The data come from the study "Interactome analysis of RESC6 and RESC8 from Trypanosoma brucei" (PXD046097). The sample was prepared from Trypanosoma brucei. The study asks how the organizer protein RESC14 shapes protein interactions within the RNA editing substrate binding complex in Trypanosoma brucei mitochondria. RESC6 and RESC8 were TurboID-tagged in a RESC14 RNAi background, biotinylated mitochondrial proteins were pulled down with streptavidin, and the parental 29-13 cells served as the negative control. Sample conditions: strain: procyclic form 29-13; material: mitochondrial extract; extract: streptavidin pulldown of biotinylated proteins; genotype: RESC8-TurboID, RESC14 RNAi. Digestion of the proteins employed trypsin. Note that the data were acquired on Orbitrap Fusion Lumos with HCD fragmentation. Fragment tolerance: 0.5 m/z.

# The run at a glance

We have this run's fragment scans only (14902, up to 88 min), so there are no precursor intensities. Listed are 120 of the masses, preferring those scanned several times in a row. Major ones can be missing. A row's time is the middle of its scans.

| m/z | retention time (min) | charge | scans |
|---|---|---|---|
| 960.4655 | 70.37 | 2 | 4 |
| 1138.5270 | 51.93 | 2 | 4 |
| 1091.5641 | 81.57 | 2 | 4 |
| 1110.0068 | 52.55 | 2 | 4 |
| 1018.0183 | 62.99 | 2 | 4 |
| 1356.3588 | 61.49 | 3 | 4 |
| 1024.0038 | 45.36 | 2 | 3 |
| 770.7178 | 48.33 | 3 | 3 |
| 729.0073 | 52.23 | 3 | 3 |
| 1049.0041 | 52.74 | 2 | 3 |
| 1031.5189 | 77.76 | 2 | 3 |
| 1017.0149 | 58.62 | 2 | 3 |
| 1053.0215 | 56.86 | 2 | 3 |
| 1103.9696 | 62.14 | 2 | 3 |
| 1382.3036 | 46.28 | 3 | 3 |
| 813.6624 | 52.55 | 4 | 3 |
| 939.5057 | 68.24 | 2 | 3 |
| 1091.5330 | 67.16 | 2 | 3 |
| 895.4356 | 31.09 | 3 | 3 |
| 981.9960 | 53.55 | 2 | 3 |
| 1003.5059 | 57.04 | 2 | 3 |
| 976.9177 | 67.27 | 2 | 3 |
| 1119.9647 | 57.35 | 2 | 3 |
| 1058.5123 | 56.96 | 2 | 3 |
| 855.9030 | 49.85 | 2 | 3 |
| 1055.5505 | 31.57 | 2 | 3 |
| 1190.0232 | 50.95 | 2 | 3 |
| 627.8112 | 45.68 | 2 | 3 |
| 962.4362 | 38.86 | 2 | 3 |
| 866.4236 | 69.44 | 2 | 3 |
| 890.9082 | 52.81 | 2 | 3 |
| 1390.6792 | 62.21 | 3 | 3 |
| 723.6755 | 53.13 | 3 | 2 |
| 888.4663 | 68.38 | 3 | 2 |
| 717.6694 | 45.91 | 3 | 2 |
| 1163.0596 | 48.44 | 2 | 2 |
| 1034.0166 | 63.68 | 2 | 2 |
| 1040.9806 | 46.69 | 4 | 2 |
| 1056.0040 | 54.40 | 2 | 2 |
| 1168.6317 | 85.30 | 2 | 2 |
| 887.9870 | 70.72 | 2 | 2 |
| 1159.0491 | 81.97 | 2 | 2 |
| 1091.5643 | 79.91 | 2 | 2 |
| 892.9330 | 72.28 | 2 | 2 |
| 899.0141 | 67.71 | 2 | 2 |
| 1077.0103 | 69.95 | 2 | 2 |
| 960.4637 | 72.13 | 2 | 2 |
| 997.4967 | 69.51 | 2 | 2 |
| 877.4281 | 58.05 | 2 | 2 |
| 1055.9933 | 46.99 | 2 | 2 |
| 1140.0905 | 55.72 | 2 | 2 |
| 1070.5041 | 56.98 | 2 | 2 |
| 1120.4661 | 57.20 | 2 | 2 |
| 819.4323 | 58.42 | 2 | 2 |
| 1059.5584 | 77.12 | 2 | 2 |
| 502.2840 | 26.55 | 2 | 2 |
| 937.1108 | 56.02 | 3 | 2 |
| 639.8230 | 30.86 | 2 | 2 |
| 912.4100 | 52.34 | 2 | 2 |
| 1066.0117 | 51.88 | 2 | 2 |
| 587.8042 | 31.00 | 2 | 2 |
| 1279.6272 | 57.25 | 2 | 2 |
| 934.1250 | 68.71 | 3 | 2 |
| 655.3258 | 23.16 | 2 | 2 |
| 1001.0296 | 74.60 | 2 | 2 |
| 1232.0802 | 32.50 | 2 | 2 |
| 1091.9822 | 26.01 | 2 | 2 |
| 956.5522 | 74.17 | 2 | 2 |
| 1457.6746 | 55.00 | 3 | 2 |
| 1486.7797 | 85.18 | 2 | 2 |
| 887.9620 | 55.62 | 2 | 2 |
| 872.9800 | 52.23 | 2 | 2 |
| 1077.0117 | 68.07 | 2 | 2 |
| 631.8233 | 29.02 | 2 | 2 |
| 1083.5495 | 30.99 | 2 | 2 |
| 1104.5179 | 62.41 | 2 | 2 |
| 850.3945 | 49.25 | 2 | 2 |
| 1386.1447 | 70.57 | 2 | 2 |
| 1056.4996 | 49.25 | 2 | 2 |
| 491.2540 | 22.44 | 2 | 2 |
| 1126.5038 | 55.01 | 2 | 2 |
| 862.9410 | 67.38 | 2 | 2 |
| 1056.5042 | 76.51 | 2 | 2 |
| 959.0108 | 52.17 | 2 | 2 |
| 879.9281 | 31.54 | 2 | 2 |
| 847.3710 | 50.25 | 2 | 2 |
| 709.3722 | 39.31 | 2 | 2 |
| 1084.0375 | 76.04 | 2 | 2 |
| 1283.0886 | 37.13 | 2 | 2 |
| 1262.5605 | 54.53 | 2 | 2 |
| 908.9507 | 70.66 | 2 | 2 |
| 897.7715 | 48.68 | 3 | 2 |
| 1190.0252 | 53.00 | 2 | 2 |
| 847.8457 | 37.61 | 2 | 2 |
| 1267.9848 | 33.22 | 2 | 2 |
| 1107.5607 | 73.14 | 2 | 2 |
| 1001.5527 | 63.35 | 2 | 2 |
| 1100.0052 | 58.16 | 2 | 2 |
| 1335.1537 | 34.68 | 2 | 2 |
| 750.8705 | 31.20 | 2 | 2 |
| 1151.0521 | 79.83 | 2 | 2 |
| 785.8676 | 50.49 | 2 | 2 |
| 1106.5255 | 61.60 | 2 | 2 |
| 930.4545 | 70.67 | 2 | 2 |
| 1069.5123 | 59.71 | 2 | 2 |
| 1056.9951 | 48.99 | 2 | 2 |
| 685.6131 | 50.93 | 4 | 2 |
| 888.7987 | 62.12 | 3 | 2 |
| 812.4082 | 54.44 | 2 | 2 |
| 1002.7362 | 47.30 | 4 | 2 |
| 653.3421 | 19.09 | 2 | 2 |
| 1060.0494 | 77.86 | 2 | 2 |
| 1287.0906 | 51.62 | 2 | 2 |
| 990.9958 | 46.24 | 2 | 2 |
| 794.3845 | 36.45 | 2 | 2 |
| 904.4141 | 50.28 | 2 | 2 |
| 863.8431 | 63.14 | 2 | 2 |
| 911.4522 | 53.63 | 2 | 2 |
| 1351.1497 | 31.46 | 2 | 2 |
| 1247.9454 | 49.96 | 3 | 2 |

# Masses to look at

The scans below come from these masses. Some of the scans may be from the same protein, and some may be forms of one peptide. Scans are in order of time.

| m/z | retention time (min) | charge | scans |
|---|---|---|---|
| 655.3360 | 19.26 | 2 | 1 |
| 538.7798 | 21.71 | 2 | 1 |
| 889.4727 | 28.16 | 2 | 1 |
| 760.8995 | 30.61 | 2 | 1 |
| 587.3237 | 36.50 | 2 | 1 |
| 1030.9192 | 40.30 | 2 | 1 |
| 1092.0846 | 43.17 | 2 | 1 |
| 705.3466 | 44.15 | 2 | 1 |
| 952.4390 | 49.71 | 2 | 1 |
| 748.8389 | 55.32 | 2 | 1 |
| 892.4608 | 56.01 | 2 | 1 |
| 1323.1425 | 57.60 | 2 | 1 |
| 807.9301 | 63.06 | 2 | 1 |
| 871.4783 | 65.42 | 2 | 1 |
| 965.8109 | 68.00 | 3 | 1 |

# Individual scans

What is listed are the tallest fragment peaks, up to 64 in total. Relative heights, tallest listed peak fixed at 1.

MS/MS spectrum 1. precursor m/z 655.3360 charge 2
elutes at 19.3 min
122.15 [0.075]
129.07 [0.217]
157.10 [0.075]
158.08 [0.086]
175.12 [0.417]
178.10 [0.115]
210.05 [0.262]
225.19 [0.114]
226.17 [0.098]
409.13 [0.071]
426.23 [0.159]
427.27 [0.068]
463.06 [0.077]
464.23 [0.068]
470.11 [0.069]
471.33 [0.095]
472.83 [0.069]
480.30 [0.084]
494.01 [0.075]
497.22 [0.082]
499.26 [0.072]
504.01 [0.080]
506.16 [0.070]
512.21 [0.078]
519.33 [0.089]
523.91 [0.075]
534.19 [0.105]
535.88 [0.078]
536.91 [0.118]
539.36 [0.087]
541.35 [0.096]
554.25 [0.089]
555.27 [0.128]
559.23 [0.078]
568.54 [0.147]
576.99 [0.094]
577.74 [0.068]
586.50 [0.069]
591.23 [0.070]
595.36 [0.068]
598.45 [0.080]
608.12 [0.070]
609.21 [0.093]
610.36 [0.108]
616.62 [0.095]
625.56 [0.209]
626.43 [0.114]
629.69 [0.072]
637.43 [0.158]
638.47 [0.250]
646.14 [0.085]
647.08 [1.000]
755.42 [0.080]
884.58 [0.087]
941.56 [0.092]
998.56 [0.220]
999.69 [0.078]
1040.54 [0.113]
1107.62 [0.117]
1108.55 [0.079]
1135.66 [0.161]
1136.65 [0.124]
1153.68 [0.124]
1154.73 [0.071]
Ranking: {"RLVQEEENHR": "confident"}
Source protein: Paraflagellar rod component, putative (Tb11.01.5100, Q382I7)
Peak identities: 175.12 (y1); 426.23 (y3); 555.27 (y4); 941.56 (y7); 471.33 (y7++); 1040.54 (y8); 1153.68 (y9); 497.22 (b4); 755.42 (b6); 884.58 (b7); 998.56 (b8); 1135.66 (b9); 157.10 (y1-H2O); 158.08 (y1-NH3); 409.13 (y3-NH3); 480.30 (b4-NH3); 129.07 (a1); 598.45 (a5); 1107.62 (a9); 568.54 (b9++ or y9-H2O++); 999.69 (b8 13C); 1136.65 (b9 13C); 1154.73 (y9 13C)

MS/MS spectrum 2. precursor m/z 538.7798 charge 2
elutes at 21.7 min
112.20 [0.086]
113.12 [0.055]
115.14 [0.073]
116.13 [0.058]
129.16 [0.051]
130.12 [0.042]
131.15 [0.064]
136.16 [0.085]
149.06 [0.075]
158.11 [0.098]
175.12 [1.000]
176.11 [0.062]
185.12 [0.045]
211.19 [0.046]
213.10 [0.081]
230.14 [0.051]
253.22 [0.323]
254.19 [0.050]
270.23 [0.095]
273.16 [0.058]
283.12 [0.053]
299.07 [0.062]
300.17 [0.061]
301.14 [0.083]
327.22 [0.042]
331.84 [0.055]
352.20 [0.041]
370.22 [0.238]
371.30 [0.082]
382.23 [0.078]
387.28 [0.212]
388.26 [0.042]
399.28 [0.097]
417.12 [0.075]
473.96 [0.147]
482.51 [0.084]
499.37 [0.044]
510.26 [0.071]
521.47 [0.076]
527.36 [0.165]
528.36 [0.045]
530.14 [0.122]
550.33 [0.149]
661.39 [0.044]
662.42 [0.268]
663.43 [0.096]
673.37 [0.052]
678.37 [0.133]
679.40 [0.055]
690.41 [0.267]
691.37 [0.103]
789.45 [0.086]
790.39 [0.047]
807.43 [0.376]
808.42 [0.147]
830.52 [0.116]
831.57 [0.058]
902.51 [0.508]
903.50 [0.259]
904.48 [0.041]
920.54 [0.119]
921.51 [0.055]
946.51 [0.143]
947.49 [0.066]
Ranking: {"LREQYPDR": "confident"}
Source protein: Tubulin beta chain (TB927.1.2330, Q4GYY6)
Peak identities: 175.12 (y1); 387.28 (y3); 550.33 (y4); 678.37 (y5); 807.43 (y6); 482.51 (y7++); 270.23 (b2); 399.28 (b3); 527.36 (b4); 690.41 (b5); 902.51 (b7); 158.11 (y1-NH3); 273.16 (y2-NH3); 370.22 (y3-NH3); 661.39 (y5-NH3); 789.45 (y6-H2O); 946.51 (y7-NH3); 253.22 (b2-NH3); 382.23 (b3-NH3); 510.26 (b4-NH3); 673.37 (b5-NH3); 499.37 (a4); 662.42 (a5); 530.14 (prec-H2O++); 136.16 (Y immonium); 388.26 (y3 13C); 528.36 (b4 13C); 679.40 (y5 13C); 691.37 (b5 13C); 808.42 (y6 13C); 903.50 (b7 13C); 947.49 (y7-NH3 13C)

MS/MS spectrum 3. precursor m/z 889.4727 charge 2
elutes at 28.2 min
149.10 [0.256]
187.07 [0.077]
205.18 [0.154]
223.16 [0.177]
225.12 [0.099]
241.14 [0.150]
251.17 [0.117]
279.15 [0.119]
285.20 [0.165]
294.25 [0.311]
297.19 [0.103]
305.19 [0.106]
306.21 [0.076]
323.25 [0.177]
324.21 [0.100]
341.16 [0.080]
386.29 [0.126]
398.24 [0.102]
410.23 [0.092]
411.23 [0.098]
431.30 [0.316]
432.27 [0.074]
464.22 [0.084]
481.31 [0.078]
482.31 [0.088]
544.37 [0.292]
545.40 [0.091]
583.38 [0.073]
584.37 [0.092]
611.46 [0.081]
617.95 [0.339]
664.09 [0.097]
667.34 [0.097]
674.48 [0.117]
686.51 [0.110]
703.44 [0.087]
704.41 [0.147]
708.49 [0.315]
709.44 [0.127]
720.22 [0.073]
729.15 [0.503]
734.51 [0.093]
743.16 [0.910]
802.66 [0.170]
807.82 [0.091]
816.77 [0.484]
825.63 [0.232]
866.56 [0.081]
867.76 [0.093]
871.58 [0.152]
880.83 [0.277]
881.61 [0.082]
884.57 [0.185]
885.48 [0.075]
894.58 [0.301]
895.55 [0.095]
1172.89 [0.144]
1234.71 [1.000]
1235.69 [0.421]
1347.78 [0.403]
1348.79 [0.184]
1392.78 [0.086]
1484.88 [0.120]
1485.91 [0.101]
Ranking: {"TRKPQGPEPGADIHFK": "probable"}
Source protein: Chaperone protein DNAJ, putative (Tb09.211.0330, Q38EC6)
Peak identities: 294.25 (y2); 431.30 (y3); 544.37 (y4); 884.57 (y8); 584.37 (y11++); 1392.78 (y13); 386.29 (b3); 611.46 (b5); 894.58 (b8); 1234.71 (b12); 617.95 (b12++); 1347.78 (b13); 674.48 (b13++); 1484.88 (b14); 743.16 (b14++); 816.77 (b15++); 241.14 (b2-NH3); 583.38 (a5); 866.56 (y8-H2O or a8); 880.83 (prec-H2O++); 432.27 (y3 13C); 545.40 (y4 13C); 885.48 (y8 13C); 895.55 (b8 13C); 1235.69 (b12 13C); 1348.79 (b13 13C); 1485.91 (b14 13C)

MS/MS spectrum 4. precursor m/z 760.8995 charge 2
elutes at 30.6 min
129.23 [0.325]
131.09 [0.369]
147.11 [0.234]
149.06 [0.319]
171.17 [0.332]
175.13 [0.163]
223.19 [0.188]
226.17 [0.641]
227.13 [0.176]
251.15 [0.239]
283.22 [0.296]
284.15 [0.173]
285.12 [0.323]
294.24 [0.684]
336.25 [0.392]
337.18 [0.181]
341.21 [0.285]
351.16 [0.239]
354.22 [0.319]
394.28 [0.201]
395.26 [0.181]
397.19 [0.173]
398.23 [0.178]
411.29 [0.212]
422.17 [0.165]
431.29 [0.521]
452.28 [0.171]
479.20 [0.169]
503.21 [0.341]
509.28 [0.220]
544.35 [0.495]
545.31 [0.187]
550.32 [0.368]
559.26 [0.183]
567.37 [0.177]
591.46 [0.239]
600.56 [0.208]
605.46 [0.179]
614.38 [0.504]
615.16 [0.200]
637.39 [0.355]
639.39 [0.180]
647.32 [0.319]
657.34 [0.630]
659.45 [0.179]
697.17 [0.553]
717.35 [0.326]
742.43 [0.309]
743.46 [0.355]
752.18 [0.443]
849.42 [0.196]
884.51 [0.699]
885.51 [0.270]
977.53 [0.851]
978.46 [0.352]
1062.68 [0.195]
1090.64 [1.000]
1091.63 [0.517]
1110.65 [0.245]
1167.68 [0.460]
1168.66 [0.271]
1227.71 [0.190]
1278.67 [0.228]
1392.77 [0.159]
Relative to scan 3, this peptide measures about 257.15 Da lighter. Shared peaks include that scan's y2, y3, y4, y8 and y13. Shifted by that mass: scan 3's b5 to 354.22 (b3 here), b8 to 637.39 (b6 here), b12 to 977.53 (b10 here), b13 to 1090.64 (b11 here), b14 to 1227.71 (b12 here).
Ranking: {"KPQGPEPGADIHFK": "confident"}
Source protein: Chaperone protein DNAJ, putative (Tb09.211.0330, Q38EC6)
Peak identities: 147.11 (y1); 294.24 (y2); 431.29 (y3); 544.35 (y4); 659.45 (y5); 884.51 (y8); 1110.65 (y10); 1167.68 (y11); 1392.77 (y13); 697.17 (y13++); 226.17 (b2); 354.22 (b3); 411.29 (b4); 637.39 (b6); 977.53 (b10); 1090.64 (b11); 1227.71 (b12); 614.38 (b12++); 129.23 (y1-H2O); 1278.67 (y12-NH3); 639.39 (y12-H2O++); 336.25 (b3-H2O); 394.28 (b4-NH3); 752.18 (prec-H2O++); 545.31 (y4 13C); 885.51 (y8 13C); 978.46 (b10 13C); 1091.63 (b11 13C); 1168.66 (y11 13C)

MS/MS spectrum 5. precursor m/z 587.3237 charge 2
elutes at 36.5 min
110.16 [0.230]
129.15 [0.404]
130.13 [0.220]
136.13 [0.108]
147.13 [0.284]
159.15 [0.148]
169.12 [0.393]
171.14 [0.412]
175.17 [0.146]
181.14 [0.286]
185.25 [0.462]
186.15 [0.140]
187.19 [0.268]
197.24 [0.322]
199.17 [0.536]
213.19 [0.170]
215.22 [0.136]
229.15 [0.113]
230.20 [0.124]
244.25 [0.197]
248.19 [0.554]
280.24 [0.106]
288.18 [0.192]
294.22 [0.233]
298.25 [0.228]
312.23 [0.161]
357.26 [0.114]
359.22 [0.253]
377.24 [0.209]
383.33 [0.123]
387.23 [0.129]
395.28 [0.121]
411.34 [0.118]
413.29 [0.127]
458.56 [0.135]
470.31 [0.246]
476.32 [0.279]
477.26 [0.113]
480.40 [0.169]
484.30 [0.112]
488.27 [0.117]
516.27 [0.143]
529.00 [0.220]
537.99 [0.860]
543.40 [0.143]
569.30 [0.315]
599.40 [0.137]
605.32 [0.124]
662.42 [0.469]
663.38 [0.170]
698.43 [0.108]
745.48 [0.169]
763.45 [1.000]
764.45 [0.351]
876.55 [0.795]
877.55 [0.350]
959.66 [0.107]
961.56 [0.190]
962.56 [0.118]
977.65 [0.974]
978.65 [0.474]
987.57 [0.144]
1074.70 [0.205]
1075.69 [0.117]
Ranking: {"VPTLTGEVETK": "confident"}
Source protein: Chaperone protein DNAJ, putative (Tb09.211.0330, Q38EC6)
Peak identities: 147.13 (y1); 248.19 (y2); 377.24 (y3); 476.32 (y4); 605.32 (y5); 662.42 (y6); 763.45 (y7); 876.55 (y8); 977.65 (y9); 1074.70 (y10); 537.99 (y10++); 197.24 (b2); 298.25 (b3); 411.34 (b4); 569.30 (b6); 698.43 (b7); 129.15 (y1-H2O); 230.20 (y2-H2O); 359.22 (y3-H2O); 745.48 (y7-H2O); 280.24 (b3-H2O); 169.12 (a2); 383.33 (a4); 477.26 (y4 13C); 663.38 (y6 13C); 764.45 (y7 13C); 877.55 (y8 13C); 978.65 (y9 13C); 1075.69 (y10 13C)

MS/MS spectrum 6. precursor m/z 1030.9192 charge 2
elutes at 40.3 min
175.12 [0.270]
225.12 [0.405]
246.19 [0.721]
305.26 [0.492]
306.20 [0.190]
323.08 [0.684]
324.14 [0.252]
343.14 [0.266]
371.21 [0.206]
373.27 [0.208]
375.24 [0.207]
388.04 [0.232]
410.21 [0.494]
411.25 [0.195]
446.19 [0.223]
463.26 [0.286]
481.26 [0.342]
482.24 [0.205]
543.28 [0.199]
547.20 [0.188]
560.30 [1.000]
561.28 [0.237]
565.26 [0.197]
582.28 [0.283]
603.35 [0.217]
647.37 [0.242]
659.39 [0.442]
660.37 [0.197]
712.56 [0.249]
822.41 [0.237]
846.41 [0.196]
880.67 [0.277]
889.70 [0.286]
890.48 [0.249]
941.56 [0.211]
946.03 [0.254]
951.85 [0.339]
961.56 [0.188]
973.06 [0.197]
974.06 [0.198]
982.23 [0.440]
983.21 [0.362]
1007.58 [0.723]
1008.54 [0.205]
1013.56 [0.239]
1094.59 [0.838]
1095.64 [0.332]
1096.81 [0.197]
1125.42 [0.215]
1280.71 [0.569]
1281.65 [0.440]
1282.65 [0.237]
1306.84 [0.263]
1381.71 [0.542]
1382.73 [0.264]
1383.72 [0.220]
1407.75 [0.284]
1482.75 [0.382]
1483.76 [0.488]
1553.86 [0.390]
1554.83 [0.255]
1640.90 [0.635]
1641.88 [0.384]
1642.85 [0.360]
Ranking: unassigned

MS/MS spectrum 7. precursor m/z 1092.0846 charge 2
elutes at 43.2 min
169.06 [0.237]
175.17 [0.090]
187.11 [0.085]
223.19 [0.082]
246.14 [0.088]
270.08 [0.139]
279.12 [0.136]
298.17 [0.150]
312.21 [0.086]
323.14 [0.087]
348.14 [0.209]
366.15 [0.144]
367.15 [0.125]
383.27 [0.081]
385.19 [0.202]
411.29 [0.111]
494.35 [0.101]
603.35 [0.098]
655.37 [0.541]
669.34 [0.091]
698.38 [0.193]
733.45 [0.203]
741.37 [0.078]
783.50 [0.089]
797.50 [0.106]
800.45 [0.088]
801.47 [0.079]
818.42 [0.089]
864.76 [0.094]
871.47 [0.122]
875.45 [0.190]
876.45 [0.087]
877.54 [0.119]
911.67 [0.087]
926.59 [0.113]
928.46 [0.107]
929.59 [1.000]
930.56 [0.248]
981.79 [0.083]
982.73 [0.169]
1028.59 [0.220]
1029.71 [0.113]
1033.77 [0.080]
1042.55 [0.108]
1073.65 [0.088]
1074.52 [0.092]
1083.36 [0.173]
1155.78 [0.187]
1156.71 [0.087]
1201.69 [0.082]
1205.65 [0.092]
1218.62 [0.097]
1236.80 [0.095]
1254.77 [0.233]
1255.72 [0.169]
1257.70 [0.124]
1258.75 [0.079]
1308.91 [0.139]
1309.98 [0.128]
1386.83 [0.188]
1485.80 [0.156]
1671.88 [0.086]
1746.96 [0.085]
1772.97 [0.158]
Compared with scan 5, the neutral mass is about 1009.52 Da heavier. The peaks in common include that scan's b3, b4 and b7. Shifted by that mass: that scan's y1 to 1156.71 (y11 here), y2 to 1257.70 (y12 here), y3 to 1386.83 (y13 here), y4 to 1485.80 (y14 here), y6 to 1671.88 (y16 here).
Ranking: {"VPTLTGEVETKVPVGTQQGDK": "confident"}
Source protein: Chaperone protein DNAJ, putative (Tb09.211.0330, Q38EC6)
Peak identities: 733.45 (y7); 929.59 (y9); 1028.59 (y10); 1156.71 (y11); 1257.70 (y12); 1386.83 (y13); 1485.80 (y14); 1671.88 (y16); 1772.97 (y17); 1042.55 (y20++); 298.17 (b3); 411.29 (b4); 698.38 (b7); 797.50 (b8); 926.59 (b9); 1155.78 (b11); 1254.77 (b12); 1033.77 (y20-H2O++); 494.35 (b5-H2O); 1236.80 (b12-H2O); 169.06 (a2); 383.27 (a4); 1083.36 (prec-H2O++); 930.56 (y9 13C); 1029.71 (y10 13C); 1255.72 (b12 13C); 1258.75 (y12 13C)

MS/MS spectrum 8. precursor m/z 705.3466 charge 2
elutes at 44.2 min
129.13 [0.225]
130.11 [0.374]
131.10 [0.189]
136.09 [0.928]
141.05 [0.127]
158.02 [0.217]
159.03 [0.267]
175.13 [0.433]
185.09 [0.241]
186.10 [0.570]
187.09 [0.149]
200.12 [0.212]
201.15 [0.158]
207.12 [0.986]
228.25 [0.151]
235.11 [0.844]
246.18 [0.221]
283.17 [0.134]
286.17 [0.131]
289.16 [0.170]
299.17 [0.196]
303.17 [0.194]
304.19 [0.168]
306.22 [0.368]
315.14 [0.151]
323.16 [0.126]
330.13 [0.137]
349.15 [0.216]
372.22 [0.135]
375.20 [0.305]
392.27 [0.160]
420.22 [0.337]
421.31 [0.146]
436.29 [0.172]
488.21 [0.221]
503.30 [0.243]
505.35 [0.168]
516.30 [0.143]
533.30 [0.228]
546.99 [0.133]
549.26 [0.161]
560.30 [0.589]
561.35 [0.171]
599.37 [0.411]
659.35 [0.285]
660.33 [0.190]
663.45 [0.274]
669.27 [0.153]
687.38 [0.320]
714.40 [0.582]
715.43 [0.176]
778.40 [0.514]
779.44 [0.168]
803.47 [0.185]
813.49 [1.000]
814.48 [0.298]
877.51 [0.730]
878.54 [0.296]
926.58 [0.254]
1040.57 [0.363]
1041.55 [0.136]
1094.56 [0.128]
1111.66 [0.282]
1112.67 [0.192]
Ranking: {"AYANIVDNIM[Oxidation]NR": "confident"}
Source protein: Long-chain-fatty acid-CoA ligase protein, putative (Tb11.02.2070, Q385W8)
Peak identities: 175.13 (y1); 289.16 (y2); 436.29 (y3); 549.26 (y4); 663.45 (y5); 778.40 (y6); 877.51 (y7); 235.11 (b2); 306.22 (b3); 420.22 (b4); 533.30 (b5); 516.30 (b5-NH3); 207.12 (a2); 392.27 (a4); 505.35 (a5); 136.09 (Y immonium); 779.44 (y6 13C); 878.54 (y7 13C)

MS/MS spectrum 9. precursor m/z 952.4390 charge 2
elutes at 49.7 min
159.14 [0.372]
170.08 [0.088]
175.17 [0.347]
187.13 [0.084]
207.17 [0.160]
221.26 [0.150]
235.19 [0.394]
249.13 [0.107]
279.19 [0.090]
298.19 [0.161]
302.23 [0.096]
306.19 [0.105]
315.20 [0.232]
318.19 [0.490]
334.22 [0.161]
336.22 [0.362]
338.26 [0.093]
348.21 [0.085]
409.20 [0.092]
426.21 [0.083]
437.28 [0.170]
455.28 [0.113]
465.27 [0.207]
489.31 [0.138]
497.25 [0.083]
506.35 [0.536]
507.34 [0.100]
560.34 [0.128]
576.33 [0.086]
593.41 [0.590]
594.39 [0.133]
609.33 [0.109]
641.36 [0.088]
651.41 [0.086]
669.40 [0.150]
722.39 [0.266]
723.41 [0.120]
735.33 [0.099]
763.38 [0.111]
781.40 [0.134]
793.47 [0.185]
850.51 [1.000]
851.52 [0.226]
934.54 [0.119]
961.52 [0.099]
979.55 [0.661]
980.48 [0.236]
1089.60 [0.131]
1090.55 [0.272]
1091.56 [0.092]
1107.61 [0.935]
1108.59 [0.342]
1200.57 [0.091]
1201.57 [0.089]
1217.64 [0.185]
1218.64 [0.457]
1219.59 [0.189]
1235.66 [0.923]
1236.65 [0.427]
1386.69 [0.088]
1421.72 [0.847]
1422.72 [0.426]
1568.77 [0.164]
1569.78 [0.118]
Ranking: {"YATFWQQEGAESPAYR": "confident"}
Source protein: Uncharacterized protein (Tb09.160.0470, Q38FZ3)
Peak identities: 175.17 (y1); 338.26 (y2); 409.20 (y3); 506.35 (y4); 593.41 (y5); 722.39 (y6); 793.47 (y7); 850.51 (y8); 979.55 (y9); 1107.61 (y10); 1235.66 (y11); 1421.72 (y12); 1568.77 (y13); 235.19 (b2); 336.22 (b3); 669.40 (b5); 489.31 (y4-NH3); 576.33 (y5-NH3); 961.52 (y9-H2O); 1089.60 (y10-H2O); 1090.55 (y10-NH3); 1217.64 (y11-H2O); 1218.64 (y11-NH3); 318.19 (b3-H2O); 465.27 (b4-H2O); 651.41 (b5-H2O); 207.17 (a2); 455.28 (a4); 641.36 (a5); 159.14 (W immonium); 507.34 (y4 13C); 594.39 (y5 13C); 723.41 (y6 13C); 851.52 (y8 13C); 980.48 (y9 13C); 1091.56 (y10-NH3 13C); 1108.59 (y10 13C); 1219.59 (y11-NH3 13C); 1236.65 (y11 13C); 1422.72 (y12 13C); 1569.78 (y13 13C)

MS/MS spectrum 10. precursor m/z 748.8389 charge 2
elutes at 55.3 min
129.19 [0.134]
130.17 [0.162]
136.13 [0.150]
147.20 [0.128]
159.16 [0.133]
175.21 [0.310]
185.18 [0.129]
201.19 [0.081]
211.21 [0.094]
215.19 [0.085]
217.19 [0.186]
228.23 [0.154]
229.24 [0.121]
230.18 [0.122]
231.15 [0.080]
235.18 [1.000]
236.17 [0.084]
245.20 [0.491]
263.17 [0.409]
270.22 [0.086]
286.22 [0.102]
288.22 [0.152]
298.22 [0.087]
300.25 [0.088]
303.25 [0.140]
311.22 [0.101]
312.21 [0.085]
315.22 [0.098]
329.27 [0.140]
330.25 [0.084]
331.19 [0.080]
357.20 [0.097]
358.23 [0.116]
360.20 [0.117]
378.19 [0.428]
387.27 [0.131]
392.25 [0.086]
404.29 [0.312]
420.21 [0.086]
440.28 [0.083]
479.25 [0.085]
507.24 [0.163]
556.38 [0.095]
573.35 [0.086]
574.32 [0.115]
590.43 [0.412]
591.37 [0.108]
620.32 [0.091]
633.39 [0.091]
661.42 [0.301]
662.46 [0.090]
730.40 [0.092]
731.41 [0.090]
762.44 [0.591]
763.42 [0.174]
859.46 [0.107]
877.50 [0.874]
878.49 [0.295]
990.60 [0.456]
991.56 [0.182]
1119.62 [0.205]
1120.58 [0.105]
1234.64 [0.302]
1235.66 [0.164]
Ranking: {"DFDELDTAWTQR": "confident"}
Source protein: Uncharacterized protein (Tb11.01.3300, Q383D1)
Peak identities: 175.21 (y1); 303.25 (y2); 404.29 (y3); 590.43 (y4); 661.42 (y5); 762.44 (y6); 877.50 (y7); 990.60 (y8); 1119.62 (y9); 1234.64 (y10); 263.17 (b2); 378.19 (b3); 507.24 (b4); 620.32 (b5); 286.22 (y2-NH3); 387.27 (y3-NH3); 573.35 (y4-NH3); 859.46 (y7-H2O); 245.20 (b2-H2O); 360.20 (b3-H2O); 235.18 (a2); 479.25 (a4); 159.16 (W immonium); 591.37 (y4 13C); 662.46 (y5 13C); 763.42 (y6 13C); 878.49 (y7 13C); 991.56 (y8 13C); 1120.58 (y9 13C); 1235.66 (y10 13C)

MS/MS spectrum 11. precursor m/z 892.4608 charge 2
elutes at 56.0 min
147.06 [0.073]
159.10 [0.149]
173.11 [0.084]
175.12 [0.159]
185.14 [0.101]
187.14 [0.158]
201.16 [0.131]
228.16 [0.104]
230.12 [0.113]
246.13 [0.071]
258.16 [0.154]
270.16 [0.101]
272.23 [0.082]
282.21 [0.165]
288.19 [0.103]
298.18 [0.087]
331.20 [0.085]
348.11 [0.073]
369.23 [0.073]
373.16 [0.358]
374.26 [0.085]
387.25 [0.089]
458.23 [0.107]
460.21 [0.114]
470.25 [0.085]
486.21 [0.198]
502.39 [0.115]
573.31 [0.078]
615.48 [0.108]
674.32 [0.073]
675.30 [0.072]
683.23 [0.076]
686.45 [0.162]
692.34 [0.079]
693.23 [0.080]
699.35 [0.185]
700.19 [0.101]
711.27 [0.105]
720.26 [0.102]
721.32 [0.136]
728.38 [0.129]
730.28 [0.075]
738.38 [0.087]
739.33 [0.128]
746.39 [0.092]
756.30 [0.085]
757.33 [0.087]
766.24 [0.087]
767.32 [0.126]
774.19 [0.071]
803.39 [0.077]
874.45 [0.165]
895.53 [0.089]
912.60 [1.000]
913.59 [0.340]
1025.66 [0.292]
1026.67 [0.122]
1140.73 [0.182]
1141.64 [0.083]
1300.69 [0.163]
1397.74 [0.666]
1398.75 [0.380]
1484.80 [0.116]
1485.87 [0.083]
Ranking: {"VSLSPC[Carbamidomethyl]DLPEALQQAR": "confident"}
Source protein: Uncharacterized protein (Tb07.27M11.140, Q57WU2)
Peak identities: 175.12 (y1); 246.13 (y2); 374.26 (y3); 502.39 (y4); 615.48 (y5); 686.45 (y6); 912.60 (y8); 1025.66 (y9); 1140.73 (y10); 1300.69 (y11); 1397.74 (y12); 699.35 (y12++); 1484.80 (y13); 187.14 (b2); 387.25 (b4); 228.16 (y2-H2O); 895.53 (y8-NH3); 282.21 (b3-H2O); 369.23 (b4-H2O); 159.10 (a2); 272.23 (a3); 913.59 (y8 13C); 1026.67 (y9 13C); 1141.64 (y10 13C); 1398.75 (y12 13C); 1485.87 (y13 13C)

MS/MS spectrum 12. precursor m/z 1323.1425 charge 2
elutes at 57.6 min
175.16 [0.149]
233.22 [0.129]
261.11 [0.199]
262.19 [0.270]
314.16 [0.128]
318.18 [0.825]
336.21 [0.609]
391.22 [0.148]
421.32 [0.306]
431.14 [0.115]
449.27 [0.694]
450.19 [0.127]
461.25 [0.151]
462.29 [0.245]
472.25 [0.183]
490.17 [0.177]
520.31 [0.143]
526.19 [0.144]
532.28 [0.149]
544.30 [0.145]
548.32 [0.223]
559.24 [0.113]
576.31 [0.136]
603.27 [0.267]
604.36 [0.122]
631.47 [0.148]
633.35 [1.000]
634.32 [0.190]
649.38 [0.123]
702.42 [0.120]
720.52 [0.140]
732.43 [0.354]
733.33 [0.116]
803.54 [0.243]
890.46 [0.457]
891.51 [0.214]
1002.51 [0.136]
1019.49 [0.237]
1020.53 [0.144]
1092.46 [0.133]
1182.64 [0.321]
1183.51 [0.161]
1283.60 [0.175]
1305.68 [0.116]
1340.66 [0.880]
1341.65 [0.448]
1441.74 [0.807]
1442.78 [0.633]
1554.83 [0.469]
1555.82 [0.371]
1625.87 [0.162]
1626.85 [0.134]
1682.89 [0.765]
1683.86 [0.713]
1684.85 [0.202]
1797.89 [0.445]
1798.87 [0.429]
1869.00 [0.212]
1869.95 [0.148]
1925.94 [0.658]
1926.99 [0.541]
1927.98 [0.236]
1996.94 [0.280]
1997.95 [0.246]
Ranking: no confident match

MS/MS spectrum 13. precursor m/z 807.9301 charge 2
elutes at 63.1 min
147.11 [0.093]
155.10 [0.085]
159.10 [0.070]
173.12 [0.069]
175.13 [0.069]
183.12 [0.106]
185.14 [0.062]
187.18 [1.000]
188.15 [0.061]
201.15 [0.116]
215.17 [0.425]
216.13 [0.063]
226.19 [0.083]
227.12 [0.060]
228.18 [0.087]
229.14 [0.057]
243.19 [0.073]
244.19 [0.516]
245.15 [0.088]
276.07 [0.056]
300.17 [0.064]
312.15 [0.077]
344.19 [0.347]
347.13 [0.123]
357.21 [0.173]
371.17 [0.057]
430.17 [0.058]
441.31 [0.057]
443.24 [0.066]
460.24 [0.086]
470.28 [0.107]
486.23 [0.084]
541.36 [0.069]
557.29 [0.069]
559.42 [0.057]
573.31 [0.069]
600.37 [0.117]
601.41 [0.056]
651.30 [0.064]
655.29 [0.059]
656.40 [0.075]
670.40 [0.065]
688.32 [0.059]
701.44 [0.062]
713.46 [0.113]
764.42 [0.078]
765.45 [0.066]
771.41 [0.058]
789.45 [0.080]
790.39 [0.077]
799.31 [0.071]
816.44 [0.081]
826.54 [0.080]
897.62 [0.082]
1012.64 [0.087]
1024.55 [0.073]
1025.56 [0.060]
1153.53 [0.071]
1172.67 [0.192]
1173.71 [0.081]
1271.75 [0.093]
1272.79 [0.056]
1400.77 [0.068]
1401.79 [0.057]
Ranking: {"TIEVC[Carbamidomethyl]DALLNEIPK": "confident"}
Source protein: Mitochondrial intermediate peptidase, putative (Tb10.6k15.0490, Q389Z4)
Peak identities: 147.11 (y1); 244.19 (y2); 357.21 (y3); 486.23 (y4); 600.37 (y5); 713.46 (y6); 826.54 (y7); 897.62 (y8); 1012.64 (y9); 1172.67 (y10); 1271.75 (y11); 1400.77 (y12); 215.17 (b2); 344.19 (b3); 443.24 (b4); 789.45 (b7); 226.19 (y2-H2O); 771.41 (b7-H2O); 187.18 (a2); 601.41 (y5 13C); 1173.71 (y10 13C); 1272.79 (y11 13C); 1401.79 (y12 13C)

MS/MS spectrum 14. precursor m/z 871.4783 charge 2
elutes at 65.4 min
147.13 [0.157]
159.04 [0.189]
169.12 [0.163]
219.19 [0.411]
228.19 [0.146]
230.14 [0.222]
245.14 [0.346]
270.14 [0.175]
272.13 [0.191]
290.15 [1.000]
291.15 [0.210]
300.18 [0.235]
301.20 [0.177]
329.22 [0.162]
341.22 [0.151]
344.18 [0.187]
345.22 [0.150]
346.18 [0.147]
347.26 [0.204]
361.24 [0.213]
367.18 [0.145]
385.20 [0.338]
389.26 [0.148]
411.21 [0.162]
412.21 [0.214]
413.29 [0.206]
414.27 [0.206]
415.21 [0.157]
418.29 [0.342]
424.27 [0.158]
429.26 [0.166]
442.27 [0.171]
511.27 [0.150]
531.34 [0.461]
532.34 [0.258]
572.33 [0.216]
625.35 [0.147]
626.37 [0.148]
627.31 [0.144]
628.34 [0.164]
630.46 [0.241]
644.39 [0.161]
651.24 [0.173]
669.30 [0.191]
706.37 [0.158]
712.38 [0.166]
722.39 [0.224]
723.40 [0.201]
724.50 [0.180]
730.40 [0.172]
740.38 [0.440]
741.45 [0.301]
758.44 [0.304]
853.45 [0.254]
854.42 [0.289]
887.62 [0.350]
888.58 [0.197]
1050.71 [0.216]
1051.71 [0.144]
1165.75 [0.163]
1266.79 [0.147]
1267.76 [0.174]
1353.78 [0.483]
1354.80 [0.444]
Ranking: {"AAFVSTDYGTVVLASLK": "confident"}
Source protein: Uncharacterized protein (Tb11.01.5480, Q382E6)
Peak identities: 147.13 (y1); 347.26 (y3); 418.29 (y4); 531.34 (y5); 630.46 (y6); 887.62 (y9); 1050.71 (y10); 1165.75 (y11); 1266.79 (y12); 1353.78 (y13); 290.15 (b3); 389.26 (b4); 329.22 (y3-H2O); 272.13 (b3-H2O); 361.24 (a4); 888.58 (y9 13C); 1051.71 (y10 13C); 1354.80 (y13 13C)

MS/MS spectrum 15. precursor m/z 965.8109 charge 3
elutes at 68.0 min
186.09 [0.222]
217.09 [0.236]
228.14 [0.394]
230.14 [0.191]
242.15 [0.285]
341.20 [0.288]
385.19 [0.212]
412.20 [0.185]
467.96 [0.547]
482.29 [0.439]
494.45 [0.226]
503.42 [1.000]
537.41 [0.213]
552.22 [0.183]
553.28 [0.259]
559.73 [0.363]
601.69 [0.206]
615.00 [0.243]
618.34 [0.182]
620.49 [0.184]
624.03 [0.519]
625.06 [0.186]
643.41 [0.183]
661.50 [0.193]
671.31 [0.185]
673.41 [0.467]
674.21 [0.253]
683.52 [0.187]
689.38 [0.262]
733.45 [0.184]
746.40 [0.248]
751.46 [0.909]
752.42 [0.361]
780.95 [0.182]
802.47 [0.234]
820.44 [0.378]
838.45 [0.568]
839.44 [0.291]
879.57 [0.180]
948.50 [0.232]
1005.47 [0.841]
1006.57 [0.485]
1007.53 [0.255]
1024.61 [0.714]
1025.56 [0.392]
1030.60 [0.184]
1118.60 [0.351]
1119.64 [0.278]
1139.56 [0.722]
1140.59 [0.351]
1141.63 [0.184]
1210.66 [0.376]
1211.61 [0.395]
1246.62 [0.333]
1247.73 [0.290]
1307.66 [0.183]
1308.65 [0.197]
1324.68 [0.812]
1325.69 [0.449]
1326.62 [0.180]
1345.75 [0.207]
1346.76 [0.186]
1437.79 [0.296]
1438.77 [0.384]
Ranking: {"SETKGDAMNALQVLLNADGESPTASTFK": "confident"}
Source protein: Uncharacterized protein (Tb09.160.0470, Q38FZ3)
Peak identities: 482.29 (y4); 553.28 (y5); 751.46 (y7); 838.45 (y8); 1024.61 (y10); 1139.56 (y11); 1210.66 (y12); 1324.68 (y13); 1437.79 (y14); 217.09 (b2); 618.34 (b6); 689.38 (b7); 820.44 (b8); 467.96 (b9++); 1005.47 (b10); 1118.60 (b11); 559.73 (b11++); 1246.62 (b12); 624.03 (b12++); 1345.75 (b13); 673.41 (b13++); 733.45 (y7-H2O); 1307.66 (y13-NH3); 671.31 (b7-H2O); 802.47 (b8-H2O); 503.42 (b10++ or b5); 752.42 (y7 13C); 839.44 (y8 13C); 1006.57 (b10 13C); 1025.56 (y10 13C); 1119.64 (b11 13C); 1140.59 (y11 13C); 1247.73 (b12 13C); 1325.69 (y13 13C); 1346.76 (b13 13C)

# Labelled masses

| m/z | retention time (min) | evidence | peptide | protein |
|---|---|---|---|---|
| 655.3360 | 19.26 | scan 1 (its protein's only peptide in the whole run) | RLVQEEENHR | Paraflagellar rod component, putative (Q382I7) (rests on one peptide) |
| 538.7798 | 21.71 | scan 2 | LREQYPDR | Tubulin beta chain (Q4GYY6) |
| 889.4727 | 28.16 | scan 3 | TRKPQGPEPGADIHFK | Chaperone protein DNAJ, putative (Q38EC6) |
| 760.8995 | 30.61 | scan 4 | KPQGPEPGADIHFK | Chaperone protein DNAJ, putative (Q38EC6) |
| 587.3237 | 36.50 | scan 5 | VPTLTGEVETK | Chaperone protein DNAJ, putative (Q38EC6) |
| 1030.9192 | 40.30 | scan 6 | unknown | - |
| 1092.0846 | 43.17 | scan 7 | VPTLTGEVETKVPVGTQQGDK | Chaperone protein DNAJ, putative (Q38EC6) |
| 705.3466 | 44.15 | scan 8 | AYANIVDNIM[Oxidation]NR | Long-chain-fatty acid-CoA ligase protein, putative (Q385W8) |
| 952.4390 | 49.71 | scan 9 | YATFWQQEGAESPAYR | Uncharacterized protein (Q38FZ3) |
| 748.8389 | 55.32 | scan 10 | DFDELDTAWTQR | Uncharacterized protein (Q383D1) |
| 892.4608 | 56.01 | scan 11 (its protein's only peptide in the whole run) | VSLSPC[Carbamidomethyl]DLPEALQQAR | Tb07.27M11.140 (rests on one peptide) |
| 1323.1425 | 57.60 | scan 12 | unknown | - |
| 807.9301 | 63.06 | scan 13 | TIEVC[Carbamidomethyl]DALLNEIPK | Mitochondrial intermediate peptidase, putative (Q389Z4) |
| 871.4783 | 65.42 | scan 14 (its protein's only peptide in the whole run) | AAFVSTDYGTVVLASLK | Uncharacterized protein (Q382E6) (rests on one peptide) |
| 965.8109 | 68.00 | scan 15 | SETKGDAMNALQVLLNADGESPTASTFK | Uncharacterized protein (Q38FZ3) |

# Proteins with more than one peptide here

- Scans 3, 4, 5 and 7: 4 peptides of Chaperone protein DNAJ, putative (Tb09.211.0330, Q38EC6). These scans cover residues 68-83 and 245-265 of its 334 residues.
- Scans 9 and 15: 2 peptides of Uncharacterized protein (Tb09.160.0470, Q38FZ3). These scans cover residues 78-105 and 708-723 of its 734 residues.